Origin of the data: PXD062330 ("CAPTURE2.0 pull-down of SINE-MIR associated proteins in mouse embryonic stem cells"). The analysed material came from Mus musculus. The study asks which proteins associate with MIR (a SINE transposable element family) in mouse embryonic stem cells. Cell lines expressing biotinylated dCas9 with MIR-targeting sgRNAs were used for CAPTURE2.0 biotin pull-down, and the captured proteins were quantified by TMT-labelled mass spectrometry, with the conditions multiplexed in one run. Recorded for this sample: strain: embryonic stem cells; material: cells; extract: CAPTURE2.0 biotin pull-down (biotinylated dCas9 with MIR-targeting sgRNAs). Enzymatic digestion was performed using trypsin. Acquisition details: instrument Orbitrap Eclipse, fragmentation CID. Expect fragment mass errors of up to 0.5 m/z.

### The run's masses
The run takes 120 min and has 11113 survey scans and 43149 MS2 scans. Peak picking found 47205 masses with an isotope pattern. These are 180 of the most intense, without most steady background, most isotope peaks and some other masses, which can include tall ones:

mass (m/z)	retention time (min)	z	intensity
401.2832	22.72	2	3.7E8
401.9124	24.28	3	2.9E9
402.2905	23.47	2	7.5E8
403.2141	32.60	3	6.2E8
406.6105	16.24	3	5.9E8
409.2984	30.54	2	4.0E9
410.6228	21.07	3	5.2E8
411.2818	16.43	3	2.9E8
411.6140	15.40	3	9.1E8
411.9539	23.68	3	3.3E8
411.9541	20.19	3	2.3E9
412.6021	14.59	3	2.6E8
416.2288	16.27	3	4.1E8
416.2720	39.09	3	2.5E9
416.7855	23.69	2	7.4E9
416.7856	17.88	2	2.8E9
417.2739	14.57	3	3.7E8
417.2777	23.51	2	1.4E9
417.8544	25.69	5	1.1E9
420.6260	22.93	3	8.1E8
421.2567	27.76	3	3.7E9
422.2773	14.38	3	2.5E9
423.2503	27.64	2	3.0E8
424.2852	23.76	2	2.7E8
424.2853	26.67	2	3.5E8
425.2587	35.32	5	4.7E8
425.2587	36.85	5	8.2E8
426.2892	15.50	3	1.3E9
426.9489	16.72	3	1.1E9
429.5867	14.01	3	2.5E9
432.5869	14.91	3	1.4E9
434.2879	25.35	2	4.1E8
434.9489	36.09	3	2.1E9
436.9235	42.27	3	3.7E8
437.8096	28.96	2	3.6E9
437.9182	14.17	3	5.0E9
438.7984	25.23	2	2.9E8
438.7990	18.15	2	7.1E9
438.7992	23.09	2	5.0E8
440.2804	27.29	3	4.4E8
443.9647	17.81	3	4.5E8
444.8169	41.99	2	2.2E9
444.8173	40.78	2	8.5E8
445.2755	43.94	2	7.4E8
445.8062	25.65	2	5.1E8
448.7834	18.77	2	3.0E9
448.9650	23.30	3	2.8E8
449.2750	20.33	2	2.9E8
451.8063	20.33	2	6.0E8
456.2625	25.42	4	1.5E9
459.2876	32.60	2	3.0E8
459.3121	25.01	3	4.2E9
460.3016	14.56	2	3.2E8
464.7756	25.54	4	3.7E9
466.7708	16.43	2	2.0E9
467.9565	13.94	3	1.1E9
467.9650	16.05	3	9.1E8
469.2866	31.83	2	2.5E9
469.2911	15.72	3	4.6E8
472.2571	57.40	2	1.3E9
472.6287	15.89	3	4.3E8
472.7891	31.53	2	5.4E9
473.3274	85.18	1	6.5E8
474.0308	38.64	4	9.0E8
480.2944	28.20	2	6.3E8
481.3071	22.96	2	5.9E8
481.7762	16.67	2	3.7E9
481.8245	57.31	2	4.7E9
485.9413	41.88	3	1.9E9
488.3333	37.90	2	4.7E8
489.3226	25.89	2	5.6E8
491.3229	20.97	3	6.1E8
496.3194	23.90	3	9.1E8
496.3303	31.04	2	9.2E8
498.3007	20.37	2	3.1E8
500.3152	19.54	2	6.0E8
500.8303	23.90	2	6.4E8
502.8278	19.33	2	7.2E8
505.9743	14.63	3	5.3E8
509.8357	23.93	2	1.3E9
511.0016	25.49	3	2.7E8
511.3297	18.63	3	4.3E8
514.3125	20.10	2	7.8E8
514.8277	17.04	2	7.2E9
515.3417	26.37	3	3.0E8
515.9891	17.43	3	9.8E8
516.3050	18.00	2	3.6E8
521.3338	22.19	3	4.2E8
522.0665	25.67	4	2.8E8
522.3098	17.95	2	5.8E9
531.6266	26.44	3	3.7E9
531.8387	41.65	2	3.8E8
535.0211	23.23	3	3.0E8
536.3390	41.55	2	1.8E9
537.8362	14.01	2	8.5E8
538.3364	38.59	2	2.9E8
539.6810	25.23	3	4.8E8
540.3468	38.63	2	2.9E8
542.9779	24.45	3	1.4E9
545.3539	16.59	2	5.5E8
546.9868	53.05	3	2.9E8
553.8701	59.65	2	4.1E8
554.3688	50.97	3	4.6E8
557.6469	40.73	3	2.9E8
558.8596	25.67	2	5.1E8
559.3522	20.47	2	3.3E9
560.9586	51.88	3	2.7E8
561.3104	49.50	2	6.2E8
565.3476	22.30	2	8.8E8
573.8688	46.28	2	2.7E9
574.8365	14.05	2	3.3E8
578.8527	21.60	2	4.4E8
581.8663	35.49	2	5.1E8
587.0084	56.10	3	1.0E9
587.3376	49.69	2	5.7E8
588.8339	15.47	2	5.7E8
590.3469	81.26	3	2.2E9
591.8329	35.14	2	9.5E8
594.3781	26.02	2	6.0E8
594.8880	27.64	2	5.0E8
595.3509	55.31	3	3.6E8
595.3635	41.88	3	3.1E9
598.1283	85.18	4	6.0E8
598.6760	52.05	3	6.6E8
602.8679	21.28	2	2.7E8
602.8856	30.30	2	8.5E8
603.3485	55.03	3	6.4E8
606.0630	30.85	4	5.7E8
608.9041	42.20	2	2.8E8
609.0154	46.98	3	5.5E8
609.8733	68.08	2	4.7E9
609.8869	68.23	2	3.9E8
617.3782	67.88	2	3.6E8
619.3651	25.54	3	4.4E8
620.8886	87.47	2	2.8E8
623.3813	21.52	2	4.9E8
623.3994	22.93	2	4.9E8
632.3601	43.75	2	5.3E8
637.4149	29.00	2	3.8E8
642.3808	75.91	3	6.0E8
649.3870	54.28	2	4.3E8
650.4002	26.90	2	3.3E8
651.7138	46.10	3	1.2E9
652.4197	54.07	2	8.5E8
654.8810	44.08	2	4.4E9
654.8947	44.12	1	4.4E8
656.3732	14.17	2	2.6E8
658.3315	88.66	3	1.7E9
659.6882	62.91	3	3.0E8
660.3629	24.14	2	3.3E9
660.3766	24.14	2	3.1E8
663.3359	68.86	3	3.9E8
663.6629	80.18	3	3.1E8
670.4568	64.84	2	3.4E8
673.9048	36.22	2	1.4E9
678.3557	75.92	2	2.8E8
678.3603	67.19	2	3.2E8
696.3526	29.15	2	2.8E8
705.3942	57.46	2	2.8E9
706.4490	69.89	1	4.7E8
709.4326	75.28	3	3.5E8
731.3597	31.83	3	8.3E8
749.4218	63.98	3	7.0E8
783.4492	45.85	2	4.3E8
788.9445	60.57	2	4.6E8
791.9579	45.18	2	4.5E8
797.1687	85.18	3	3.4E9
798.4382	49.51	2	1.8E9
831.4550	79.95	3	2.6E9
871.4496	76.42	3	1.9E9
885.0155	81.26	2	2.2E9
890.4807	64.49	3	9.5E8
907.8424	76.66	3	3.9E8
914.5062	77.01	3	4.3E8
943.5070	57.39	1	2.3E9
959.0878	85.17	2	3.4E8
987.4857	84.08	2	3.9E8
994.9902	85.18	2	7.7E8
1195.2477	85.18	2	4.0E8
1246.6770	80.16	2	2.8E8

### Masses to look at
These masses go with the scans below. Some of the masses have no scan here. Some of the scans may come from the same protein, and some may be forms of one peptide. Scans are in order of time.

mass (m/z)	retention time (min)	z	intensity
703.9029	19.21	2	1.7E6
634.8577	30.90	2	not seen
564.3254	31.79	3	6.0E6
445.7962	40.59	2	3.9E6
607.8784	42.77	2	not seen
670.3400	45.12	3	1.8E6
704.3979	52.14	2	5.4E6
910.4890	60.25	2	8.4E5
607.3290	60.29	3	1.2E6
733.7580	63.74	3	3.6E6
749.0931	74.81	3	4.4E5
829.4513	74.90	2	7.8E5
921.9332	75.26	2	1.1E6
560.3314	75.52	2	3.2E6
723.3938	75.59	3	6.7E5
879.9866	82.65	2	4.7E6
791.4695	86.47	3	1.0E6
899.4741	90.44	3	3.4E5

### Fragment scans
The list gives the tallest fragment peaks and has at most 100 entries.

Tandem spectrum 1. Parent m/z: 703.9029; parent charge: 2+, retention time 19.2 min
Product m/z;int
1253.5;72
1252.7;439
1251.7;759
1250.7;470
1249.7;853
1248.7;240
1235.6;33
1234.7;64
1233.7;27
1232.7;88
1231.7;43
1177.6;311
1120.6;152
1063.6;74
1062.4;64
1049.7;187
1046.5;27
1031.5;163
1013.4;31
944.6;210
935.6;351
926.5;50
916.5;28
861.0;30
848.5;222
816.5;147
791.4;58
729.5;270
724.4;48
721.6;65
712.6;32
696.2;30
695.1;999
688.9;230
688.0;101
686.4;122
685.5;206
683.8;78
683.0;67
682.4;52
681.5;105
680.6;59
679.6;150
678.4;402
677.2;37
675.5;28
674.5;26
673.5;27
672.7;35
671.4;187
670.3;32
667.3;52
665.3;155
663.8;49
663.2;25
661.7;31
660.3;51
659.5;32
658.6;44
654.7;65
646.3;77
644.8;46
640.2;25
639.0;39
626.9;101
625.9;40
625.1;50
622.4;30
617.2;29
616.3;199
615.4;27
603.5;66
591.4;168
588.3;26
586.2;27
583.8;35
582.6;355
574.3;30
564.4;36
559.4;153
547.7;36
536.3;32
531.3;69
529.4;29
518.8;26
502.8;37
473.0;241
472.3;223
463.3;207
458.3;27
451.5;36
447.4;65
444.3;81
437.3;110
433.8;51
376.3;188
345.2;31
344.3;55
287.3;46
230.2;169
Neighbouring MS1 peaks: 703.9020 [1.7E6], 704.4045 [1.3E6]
Interpretation: (+229.16)-GGQSGLSQSK(+229.16)
Certainty: 99%
Alternative assignments: none
Peaks accounted for: 376.3 = y1; 463.3 = y2; 591.4 = y3; 678.4 = y4; 791.4 = y5; 848.5 = y6; 935.6 = y7; 1063.6 = y8; 1120.6 = y9; 287.3 = b1; 344.3 = b2; 472.3 = b3; 559.4 = b4; 616.3 = b5; 729.5 = b6; 816.5 = b7; 944.6 = b8; 1031.5 = b9; 926.5 = b8-H2O; 1013.4 = b9-H2O; 444.3 = a3; 531.3 = a4; 695.1 = prec-H2O++; 617.2 = b5 13C

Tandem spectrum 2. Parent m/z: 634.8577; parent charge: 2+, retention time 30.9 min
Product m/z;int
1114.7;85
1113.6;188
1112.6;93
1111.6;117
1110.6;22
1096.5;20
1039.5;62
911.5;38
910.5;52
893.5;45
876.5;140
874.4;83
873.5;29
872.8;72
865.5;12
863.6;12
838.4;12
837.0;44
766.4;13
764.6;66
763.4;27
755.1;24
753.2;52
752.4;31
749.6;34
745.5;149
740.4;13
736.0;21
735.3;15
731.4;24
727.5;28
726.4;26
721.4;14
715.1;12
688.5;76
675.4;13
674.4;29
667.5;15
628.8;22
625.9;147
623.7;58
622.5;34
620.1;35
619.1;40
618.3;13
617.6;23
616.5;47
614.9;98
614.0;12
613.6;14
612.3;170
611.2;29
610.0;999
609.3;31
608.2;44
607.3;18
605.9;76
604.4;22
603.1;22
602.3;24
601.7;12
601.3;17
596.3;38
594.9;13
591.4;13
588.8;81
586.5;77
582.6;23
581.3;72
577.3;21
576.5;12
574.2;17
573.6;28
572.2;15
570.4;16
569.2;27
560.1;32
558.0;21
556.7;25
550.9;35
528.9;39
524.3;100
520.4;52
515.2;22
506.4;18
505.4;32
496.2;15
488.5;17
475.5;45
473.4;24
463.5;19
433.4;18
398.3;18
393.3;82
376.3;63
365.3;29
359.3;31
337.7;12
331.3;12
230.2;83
Interpretation: (+229.16)-YMGPAGSK(+229.16)
Certainty: 99%
Alternative assignments: none
Peaks accounted for: 376.3 = y1; 520.4 = y3; 688.5 = y5; 745.5 = y6; 876.5 = y7; 393.3 = b1; 524.3 = b2; 581.3 = b3; 893.5 = b7; 359.3 = y1-NH3; 727.5 = y6-H2O; 731.4 = b5-H2O; 365.3 = a1; 625.9 = prec-H2O++

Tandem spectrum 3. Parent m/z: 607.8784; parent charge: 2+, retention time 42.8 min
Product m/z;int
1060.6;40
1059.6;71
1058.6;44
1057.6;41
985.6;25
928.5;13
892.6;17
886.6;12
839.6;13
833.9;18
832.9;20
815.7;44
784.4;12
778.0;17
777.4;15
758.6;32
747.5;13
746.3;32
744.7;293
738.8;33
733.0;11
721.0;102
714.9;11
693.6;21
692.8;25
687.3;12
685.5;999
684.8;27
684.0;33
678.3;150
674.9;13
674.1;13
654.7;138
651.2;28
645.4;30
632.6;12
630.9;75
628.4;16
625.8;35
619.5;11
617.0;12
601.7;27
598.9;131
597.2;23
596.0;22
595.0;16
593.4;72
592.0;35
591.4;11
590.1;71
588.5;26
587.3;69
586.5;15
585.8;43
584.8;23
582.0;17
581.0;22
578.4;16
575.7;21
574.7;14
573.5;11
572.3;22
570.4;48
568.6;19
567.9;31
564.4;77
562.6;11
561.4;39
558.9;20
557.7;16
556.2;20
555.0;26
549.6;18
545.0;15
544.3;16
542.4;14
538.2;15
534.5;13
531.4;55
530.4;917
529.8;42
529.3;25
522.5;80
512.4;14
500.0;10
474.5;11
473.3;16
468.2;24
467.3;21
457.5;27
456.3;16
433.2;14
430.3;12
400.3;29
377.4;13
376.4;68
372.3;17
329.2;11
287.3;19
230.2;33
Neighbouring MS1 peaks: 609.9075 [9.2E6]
Interpretation: (+229.16)-GLGLDPGK(+229.16)
Certainty: 99%
Alternative assignments: none
Peaks accounted for: 376.4 = y1; 530.4 = y3; 645.4 = y4; 758.6 = y5; 400.3 = b2; 457.5 = b3; 570.4 = b4; 685.5 = b5; 598.9 = prec-H2O++; 377.4 = y1 13C; 531.4 = y3 13C

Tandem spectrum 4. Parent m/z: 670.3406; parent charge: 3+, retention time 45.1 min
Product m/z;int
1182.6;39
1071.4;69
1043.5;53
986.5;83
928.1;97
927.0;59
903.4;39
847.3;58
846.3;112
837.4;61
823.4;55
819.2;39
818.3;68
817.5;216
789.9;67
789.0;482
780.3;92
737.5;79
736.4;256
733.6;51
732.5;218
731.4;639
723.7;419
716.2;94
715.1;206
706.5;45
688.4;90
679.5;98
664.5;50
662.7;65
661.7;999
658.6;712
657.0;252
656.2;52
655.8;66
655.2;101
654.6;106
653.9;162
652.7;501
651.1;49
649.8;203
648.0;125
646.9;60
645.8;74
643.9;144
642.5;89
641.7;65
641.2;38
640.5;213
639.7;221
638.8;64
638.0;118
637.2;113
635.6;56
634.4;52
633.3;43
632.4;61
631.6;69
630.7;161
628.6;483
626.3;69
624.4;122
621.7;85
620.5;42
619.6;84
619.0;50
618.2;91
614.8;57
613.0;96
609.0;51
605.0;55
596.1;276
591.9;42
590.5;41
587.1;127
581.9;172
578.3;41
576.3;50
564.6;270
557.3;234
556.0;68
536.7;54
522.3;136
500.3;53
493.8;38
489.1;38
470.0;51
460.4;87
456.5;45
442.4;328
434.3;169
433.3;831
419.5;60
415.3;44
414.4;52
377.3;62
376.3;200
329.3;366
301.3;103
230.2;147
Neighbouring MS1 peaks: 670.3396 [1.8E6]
Interpretation: (+229.16)-EC(+57.02)VLPGGETTGDMGK(+229.16)
Certainty: 99%
Alternative assignments: none
Peaks accounted for: 376.3 = y1; 433.3 = y2; 679.5 = y4; 736.4 = y5; 837.4 = y6; 470.0 = y7++; 639.7 = y11++; 618.2 = b3; 731.4 = b4; 587.1 = b9++; 637.2 = b10++; 723.7 = b12++; 789.0 = b13++; 628.6 = b10-H2O++; 657.0 = b11-H2O++; 377.3 = y1 13C; 434.3 = y2 13C; 732.5 = b4 13C; 737.5 = y5 13C

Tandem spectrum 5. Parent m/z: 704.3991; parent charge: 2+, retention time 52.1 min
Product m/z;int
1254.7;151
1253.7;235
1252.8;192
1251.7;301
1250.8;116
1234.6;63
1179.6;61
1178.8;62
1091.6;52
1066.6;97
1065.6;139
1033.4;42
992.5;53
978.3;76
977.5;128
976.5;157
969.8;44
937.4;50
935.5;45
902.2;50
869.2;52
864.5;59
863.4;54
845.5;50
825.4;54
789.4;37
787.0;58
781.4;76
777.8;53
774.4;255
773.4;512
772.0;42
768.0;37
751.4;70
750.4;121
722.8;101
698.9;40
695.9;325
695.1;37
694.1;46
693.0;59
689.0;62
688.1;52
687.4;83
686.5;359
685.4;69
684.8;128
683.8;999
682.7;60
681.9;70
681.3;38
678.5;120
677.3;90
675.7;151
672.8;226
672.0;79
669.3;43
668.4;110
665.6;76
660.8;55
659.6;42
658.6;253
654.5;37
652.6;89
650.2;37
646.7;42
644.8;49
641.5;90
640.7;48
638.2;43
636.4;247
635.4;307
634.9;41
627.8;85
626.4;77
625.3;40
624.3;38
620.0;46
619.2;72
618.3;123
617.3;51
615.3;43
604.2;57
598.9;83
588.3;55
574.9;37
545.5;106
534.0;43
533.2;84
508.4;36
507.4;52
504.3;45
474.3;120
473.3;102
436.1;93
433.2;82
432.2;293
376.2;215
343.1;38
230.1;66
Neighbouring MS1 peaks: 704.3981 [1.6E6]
Interpretation: (+229.16)-SDLIDQMK(+229.16)
Certainty: 99%
Alternative assignments: none
Peaks accounted for: 376.2 = y1; 507.4 = y2; 635.4 = y3; 750.4 = y4; 863.4 = y5; 976.5 = y6; 1091.6 = y7; 432.2 = b2; 545.5 = b3; 773.4 = b5; 618.3 = y3-NH3; 845.5 = y5-H2O; 433.2 = b2 13C; 751.4 = y4 13C; 774.4 = b5 13C

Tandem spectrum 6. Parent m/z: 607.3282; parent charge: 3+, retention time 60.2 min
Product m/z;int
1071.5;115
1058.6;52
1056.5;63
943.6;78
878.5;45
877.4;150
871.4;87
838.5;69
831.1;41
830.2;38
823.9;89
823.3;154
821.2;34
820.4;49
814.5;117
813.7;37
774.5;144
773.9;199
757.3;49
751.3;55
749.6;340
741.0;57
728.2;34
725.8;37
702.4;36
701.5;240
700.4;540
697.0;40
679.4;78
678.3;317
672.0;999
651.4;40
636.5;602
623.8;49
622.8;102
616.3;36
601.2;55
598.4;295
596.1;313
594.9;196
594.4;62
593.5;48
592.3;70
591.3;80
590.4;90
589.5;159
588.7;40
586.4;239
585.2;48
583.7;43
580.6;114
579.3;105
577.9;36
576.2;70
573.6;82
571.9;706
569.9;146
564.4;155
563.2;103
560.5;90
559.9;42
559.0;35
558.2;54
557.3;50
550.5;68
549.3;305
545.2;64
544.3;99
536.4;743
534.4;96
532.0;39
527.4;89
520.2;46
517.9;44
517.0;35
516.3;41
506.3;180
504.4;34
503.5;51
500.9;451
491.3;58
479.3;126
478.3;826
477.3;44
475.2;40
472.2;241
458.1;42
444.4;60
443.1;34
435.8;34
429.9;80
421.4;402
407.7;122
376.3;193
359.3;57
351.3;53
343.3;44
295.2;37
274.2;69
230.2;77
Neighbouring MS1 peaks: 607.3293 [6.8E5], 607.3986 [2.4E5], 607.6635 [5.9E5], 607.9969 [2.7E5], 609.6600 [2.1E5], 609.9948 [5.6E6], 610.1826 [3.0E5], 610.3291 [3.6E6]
Interpretation: (+229.16)-ETLQLEGAAEAGFVR
Certainty: 99%
Alternative assignments: none
Peaks accounted for: 274.2 = y2; 421.4 = y3; 478.3 = y4; 549.3 = y5; 678.3 = y6; 749.6 = y7; 820.4 = y8; 877.4 = y9; 560.5 = y11++; 359.3 = b1; 814.5 = b5; 943.6 = b6; 500.9 = b7++; 1071.5 = b8; 536.4 = b8++; 571.9 = b9++; 636.5 = b10++; 672.0 = b11++; 700.4 = b12++; 773.9 = b13++; 823.3 = b14++; 527.4 = b8-H2O++; 479.3 = y4 13C; 679.4 = y6 13C; 878.5 = y9 13C

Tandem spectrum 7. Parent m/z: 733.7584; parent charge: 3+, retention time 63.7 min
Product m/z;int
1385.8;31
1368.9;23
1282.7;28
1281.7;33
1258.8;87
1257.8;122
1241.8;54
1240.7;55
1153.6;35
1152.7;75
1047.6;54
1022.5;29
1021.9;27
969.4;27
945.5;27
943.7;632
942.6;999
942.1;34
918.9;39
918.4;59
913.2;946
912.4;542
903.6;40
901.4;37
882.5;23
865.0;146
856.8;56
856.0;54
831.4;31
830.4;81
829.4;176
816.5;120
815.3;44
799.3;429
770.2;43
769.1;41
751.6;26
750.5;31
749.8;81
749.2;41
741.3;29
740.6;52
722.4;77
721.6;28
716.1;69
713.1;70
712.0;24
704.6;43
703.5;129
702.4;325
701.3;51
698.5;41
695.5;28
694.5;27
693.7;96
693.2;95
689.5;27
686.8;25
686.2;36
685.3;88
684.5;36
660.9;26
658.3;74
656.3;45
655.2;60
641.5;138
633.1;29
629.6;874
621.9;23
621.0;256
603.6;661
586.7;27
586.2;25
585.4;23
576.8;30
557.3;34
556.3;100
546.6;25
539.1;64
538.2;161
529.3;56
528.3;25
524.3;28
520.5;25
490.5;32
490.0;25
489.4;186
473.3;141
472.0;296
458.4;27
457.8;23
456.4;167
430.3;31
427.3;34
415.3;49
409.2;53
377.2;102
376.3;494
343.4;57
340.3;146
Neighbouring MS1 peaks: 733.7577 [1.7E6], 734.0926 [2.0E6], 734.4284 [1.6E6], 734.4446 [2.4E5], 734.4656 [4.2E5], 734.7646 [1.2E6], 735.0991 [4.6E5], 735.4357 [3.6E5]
Interpretation: (+229.16)-TVVEGNIPIESEVNLK(+229.16)
Certainty: 99%
Alternative assignments: none
Peaks accounted for: 376.3 = y1; 489.4 = y2; 603.6 = y3; 702.4 = y4; 1047.6 = y7; 1257.8 = y9; 629.6 = y9++; 430.3 = b2; 529.3 = b3; 829.4 = b6; 942.6 = b7; 472.0 = b7++; 1152.7 = b9; 1281.7 = b10; 641.5 = b10++; 1368.9 = b11; 749.8 = b12++; 799.3 = b13++; 856.0 = b14++; 912.4 = b15++; 585.4 = y3-H2O; 684.5 = y4-H2O; 377.2 = y1 13C; 703.5 = y4 13C; 830.4 = b6 13C; 943.7 = b7 13C; 1153.6 = b9 13C; 1258.8 = y9 13C; 1282.7 = b10 13C

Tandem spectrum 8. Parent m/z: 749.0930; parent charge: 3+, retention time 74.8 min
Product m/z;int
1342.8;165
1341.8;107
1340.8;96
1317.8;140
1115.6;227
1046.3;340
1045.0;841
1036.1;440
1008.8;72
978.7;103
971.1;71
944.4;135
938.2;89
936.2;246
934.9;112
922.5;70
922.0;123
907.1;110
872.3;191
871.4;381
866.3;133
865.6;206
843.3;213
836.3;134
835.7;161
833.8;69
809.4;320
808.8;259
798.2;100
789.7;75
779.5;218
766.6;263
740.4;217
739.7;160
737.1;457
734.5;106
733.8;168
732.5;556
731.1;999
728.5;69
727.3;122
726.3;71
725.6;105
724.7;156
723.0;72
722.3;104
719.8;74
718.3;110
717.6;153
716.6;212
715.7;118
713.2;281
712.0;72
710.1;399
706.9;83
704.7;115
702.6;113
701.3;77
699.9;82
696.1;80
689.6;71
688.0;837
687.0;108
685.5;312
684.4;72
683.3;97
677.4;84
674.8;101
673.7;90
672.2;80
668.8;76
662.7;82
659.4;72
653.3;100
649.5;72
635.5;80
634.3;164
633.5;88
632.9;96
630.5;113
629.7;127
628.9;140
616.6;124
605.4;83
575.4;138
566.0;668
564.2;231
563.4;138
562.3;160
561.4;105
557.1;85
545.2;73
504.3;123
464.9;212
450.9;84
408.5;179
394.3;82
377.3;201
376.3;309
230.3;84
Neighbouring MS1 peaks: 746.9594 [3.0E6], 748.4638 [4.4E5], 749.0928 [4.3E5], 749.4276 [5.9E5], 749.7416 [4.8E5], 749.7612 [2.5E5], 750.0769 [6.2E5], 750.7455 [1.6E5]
Interpretation: (+229.16)-EK(+229.16)VISDEDLELLLDR
Certainty: 99%
Alternative assignments: none
Peaks accounted for: 871.4 = y7; 1115.6 = y9; 1317.8 = y11; 659.4 = y11++; 944.4 = y14++; 408.5 = b3++; 464.9 = b4++; 566.0 = b6++; 688.0 = b8++; 809.4 = b10++; 865.6 = b11++; 922.0 = b12++; 978.7 = b13++; 1036.1 = b14++; 740.4 = y6-H2O; 872.3 = y7 13C

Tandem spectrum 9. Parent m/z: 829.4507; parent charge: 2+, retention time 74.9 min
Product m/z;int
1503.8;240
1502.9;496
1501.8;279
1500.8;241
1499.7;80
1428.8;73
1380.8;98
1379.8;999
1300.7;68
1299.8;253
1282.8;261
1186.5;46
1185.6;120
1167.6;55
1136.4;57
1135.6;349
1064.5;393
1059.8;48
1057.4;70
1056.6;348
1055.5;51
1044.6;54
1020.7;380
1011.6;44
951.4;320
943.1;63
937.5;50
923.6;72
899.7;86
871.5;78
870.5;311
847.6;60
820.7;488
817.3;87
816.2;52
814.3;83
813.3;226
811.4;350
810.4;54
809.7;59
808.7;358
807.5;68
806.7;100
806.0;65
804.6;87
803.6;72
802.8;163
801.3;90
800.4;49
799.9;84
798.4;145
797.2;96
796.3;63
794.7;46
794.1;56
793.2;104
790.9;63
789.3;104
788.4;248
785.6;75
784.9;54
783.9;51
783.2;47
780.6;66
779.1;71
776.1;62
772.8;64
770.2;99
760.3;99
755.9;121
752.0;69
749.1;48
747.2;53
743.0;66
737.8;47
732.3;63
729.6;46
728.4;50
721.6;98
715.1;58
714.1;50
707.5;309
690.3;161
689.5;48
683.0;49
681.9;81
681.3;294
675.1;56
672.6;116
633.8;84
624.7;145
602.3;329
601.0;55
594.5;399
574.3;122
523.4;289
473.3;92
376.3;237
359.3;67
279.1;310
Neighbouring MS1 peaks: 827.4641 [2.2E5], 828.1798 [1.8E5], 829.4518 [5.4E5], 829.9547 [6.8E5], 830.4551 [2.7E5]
Interpretation: (+229.16)-ENEWYLAFK(+229.16)
Certainty: 99%
Alternative assignments: none
Peaks accounted for: 376.3 = y1; 523.4 = y2; 594.5 = y3; 707.5 = y4; 870.5 = y5; 1056.6 = y6; 1185.6 = y7; 1299.8 = y8; 473.3 = b2; 602.3 = b3; 788.4 = b4; 951.4 = b5; 1064.5 = b6; 1135.6 = b7; 689.5 = y4-H2O; 1167.6 = y7-H2O; 574.3 = a3; 820.7 = prec-H2O++; 789.3 = b4 13C; 871.5 = y5 13C; 1057.4 = y6 13C; 1186.5 = y7 13C; 1300.7 = y8 13C

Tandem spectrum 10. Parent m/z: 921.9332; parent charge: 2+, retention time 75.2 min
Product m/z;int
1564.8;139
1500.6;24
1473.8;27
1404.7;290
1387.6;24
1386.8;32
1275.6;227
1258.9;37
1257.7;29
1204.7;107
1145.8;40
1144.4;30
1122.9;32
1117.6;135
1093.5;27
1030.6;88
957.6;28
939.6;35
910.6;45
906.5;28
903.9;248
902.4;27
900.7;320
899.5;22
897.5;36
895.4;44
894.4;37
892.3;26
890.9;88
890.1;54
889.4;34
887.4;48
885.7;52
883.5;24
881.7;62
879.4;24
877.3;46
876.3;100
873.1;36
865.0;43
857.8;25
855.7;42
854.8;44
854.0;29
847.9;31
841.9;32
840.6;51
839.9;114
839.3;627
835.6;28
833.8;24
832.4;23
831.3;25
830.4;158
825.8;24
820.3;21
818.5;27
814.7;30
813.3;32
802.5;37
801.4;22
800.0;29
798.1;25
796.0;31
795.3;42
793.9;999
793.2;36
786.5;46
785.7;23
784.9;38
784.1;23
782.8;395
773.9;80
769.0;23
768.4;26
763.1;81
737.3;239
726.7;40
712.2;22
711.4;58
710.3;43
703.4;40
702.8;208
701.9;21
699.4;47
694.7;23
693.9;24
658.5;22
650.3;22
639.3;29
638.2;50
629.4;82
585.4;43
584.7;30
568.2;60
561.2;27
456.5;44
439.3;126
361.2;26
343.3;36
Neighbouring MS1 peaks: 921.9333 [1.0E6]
Interpretation: (+229.16)-ILENSEDSSAEC(+57.02)LF
Certainty: 99%
Alternative assignments: none
Peaks accounted for: 439.3 = y3; 568.2 = y4; 639.3 = y5; 813.3 = y7; 1144.4 = y10; 1500.6 = y13; 343.3 = b1; 456.5 = b2; 585.4 = b3; 699.4 = b4; 786.5 = b5; 1030.6 = b7; 1117.6 = b8; 1204.7 = b9; 1275.6 = b10; 1404.7 = b11; 1564.8 = b12; 795.3 = y7-H2O; 768.4 = b5-H2O; 897.5 = b6-H2O; 1257.7 = b10-H2O; 887.4 = a6

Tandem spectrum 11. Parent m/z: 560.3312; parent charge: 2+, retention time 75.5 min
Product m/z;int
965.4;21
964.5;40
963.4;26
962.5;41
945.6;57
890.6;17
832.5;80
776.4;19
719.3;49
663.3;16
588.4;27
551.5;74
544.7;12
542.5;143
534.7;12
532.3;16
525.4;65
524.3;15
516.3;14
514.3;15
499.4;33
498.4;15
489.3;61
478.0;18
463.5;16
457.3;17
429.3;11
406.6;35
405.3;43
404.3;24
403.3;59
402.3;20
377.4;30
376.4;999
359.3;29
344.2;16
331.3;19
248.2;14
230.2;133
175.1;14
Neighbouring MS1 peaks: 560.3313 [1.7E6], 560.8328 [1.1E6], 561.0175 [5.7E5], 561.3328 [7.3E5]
Interpretation: (+229.16)-NIMMLLR
Certainty: 90%
Alternative assignments: none
Peaks accounted for: 588.4 = b3; 719.3 = b4; 832.5 = b5; 945.6 = b6; 551.5 = prec-H2O++

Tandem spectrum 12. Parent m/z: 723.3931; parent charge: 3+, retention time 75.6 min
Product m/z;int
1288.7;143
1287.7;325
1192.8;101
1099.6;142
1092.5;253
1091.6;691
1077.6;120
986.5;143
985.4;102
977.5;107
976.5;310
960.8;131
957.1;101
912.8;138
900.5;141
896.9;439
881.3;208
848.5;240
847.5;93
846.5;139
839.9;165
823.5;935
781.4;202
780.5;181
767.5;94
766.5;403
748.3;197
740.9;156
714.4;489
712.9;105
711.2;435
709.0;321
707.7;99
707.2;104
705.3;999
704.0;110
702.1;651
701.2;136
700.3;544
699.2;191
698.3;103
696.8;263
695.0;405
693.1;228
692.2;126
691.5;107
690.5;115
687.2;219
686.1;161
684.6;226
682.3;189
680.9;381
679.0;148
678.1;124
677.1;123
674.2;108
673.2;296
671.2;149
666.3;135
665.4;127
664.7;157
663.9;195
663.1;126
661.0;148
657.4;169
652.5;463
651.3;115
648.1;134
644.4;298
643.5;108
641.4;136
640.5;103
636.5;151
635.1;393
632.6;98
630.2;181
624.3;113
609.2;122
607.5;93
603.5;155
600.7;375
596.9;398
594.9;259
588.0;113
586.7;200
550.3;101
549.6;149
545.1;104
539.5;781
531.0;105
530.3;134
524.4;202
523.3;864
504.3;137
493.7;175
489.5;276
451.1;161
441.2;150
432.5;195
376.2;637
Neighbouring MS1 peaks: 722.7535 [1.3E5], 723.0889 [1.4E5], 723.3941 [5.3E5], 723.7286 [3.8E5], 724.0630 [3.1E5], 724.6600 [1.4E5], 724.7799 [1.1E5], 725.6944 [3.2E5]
Interpretation: (+229.16)-MIEYPIDPVTQEFK(+229.16)
Certainty: 99%
Alternative assignments: none
Peaks accounted for: 376.2 = y1; 523.3 = y2; 652.5 = y3; 780.5 = y4; 1077.6 = y7; 539.5 = y7++; 596.9 = y8++; 702.1 = y10++; 766.5 = b4; 976.5 = b6; 1091.6 = b7; 594.9 = b8++; 1287.7 = b9; 695.0 = b10++; 823.5 = b12++; 896.9 = b13++; 644.4 = b9++ or y9-H2O++; 524.4 = y2 13C; 767.5 = b4 13C; 977.5 = b6 13C; 1092.5 = b7 13C; 1288.7 = b9 13C

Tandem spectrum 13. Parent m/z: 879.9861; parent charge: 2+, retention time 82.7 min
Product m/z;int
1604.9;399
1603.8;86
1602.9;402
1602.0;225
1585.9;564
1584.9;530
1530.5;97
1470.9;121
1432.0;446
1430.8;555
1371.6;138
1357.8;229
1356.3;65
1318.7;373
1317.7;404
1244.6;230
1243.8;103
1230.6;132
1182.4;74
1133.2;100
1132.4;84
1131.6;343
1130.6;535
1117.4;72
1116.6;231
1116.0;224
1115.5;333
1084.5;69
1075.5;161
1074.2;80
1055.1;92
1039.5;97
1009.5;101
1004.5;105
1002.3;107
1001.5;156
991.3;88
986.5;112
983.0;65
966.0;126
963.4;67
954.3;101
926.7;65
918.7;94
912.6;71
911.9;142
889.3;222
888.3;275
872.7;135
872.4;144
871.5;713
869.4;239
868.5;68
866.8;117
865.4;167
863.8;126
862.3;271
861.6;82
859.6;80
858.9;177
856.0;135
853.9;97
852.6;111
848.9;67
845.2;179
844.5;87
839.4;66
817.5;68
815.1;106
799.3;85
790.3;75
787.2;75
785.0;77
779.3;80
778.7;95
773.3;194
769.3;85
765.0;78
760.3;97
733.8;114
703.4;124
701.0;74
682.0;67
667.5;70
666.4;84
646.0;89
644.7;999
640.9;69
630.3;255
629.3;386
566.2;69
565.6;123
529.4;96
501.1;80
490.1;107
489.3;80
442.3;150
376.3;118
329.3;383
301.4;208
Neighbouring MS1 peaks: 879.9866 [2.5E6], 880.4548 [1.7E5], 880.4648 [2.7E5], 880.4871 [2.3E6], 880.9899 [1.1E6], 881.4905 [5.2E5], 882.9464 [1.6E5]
Against scan 8, the neutral mass is about 486.30 Da lighter. The peaks in common include scan 8's y7, y9 and y11.
Interpretation: (+229.16)-VISDEDLELLLDR
Certainty: 99%
Alternative assignments: none
Peaks accounted for: 629.3 = y5; 871.5 = y7; 986.5 = y8; 1115.5 = y9; 1230.6 = y10; 1317.7 = y11; 1430.8 = y12; 329.3 = b1; 442.3 = b2; 529.4 = b3; 773.3 = b5; 1001.5 = b7; 1130.6 = b8; 1243.8 = b9; 1584.9 = b12; 301.4 = a1; 872.4 = y7 13C; 1002.3 = b7 13C; 1131.6 = b8 13C; 1318.7 = y11 13C; 1585.9 = b12 13C

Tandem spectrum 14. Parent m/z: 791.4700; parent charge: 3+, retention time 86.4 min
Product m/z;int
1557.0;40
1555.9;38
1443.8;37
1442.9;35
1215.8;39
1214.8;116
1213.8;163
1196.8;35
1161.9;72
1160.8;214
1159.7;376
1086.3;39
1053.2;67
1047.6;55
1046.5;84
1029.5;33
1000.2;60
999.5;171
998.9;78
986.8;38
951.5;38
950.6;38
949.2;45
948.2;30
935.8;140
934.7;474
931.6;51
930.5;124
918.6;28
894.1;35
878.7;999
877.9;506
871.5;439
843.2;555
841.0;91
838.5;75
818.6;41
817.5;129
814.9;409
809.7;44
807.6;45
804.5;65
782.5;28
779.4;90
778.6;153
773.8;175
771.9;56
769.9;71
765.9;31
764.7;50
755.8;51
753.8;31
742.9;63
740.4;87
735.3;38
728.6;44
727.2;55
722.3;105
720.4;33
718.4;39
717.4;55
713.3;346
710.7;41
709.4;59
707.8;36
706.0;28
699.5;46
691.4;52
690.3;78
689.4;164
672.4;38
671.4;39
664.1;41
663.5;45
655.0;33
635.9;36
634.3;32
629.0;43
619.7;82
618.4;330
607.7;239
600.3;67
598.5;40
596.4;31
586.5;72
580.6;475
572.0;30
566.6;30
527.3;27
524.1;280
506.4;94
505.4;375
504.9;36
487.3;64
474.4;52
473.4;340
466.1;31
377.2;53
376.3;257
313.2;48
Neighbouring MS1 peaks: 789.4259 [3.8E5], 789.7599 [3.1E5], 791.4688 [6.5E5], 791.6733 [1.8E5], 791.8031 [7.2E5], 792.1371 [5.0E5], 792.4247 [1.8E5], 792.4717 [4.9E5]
Interpretation: (+229.16)-LYQGINQLPSVIQALEK(+229.16)
Certainty: 99%
Alternative assignments: none
Peaks accounted for: 376.3 = y1; 505.4 = y2; 618.4 = y3; 689.4 = y4; 817.5 = y5; 930.5 = y6; 1213.8 = y9; 607.7 = y9++; 634.3 = b3; 804.5 = b5; 918.6 = b6; 1046.5 = b7; 1159.7 = b8; 580.6 = b8++; 1442.9 = b11; 722.3 = b11++; 1555.9 = b12; 778.6 = b12++; 877.9 = b14++; 934.7 = b15++; 999.5 = b16++; 487.3 = y2-H2O; 671.4 = y4-H2O; 713.3 = b11-H2O++; 377.2 = y1 13C; 690.3 = y4 13C; 818.6 = y5 13C; 931.6 = y6 13C; 1047.6 = b7 13C; 1160.8 = b8 13C; 1214.8 = y9 13C; 1443.8 = b11 13C; 1557.0 = b12 13C

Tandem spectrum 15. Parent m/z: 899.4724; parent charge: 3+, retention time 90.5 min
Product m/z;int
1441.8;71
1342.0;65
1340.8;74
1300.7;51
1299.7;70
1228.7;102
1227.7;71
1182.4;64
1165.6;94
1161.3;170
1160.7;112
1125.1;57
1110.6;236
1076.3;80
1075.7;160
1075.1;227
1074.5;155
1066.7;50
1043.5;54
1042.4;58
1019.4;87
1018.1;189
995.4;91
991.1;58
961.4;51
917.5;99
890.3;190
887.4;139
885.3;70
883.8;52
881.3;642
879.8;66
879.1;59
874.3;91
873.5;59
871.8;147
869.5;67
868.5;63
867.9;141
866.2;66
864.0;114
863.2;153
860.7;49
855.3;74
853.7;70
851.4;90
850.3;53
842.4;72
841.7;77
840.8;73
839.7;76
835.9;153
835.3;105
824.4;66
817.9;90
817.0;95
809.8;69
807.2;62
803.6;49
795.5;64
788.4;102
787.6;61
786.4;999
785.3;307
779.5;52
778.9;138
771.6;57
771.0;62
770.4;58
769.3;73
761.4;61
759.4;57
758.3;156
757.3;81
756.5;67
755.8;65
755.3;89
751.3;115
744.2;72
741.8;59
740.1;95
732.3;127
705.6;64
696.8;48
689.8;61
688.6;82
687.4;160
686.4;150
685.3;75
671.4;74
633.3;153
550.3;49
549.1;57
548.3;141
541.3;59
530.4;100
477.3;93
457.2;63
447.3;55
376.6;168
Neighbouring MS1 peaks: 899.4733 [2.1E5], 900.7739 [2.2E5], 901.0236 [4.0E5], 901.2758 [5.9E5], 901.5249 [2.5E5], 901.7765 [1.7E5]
Interpretation: (+229.16)-GTSTYDGFGLAWAISDYIATK(+229.16) selected as M+1
Certainty: 90%
Alternative assignments: none
Peaks accounted for: 477.3 = y2; 548.3 = y3; 824.4 = y5; 1228.7 = b10; 1299.7 = b11; 778.9 = b13++; 835.3 = b14++; 1018.1 = b17++; 1074.5 = b18++; 1160.7 = b20++; 457.2 = b3-H2O; 447.3 = a3; 1300.7 = b11 13C

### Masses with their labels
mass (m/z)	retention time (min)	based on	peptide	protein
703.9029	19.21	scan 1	(+229.16)-GGQSGLSQSK(+229.16)	Hells
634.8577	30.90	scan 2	(+229.16)-YMGPAGSK(+229.16)	Msh2
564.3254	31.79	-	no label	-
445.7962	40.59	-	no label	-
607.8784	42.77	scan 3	(+229.16)-GLGLDPGK(+229.16)	Msh2
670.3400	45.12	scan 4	(+229.16)-EC(+57.02)VLPGGETTGDMGK(+229.16)	Msh2
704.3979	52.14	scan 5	(+229.16)-SDLIDQMK(+229.16)	Hells
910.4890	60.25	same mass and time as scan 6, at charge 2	(+229.16)-ETLQLEGAAEAGFVR	Msh2
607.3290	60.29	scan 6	(+229.16)-ETLQLEGAAEAGFVR	Msh2
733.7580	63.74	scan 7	(+229.16)-TVVEGNIPIESEVNLK(+229.16)	Hells
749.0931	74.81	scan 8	(+229.16)-EK(+229.16)VISDEDLELLLDR	Hells
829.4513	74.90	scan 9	(+229.16)-ENEWYLAFK(+229.16)	Msh2
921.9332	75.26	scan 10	(+229.16)-ILENSEDSSAEC(+57.02)LF	Hells
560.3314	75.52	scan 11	(+229.16)-NIMMLLR	Hells
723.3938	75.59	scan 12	(+229.16)-MIEYPIDPVTQEFK(+229.16)	Hells
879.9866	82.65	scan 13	(+229.16)-VISDEDLELLLDR	Hells
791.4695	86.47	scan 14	(+229.16)-LYQGINQLPSVIQALEK(+229.16)	Msh2
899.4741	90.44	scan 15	(+229.16)-GTSTYDGFGLAWAISDYIATK(+229.16) selected as M+1	Msh2

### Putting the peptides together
- Scans 1, 5, 7, 8, 10, 11, 12 and 13: 8 peptides of Lymphocyte-specific helicase (Hells, Q60848). These scans cover residues 527-542, 545-551, 559-572, 737-746, 772-794 and 808-821 of its 821 residues.
- Scans 2, 3, 4, 6, 9, 14 and 15: 7 peptides of DNA mismatch repair protein Msh2 (Msh2, P43247). These scans cover residues 7-21, 66-73, 114-122, 198-212, 407-423, 502-509 and 753-773 of its 935 residues.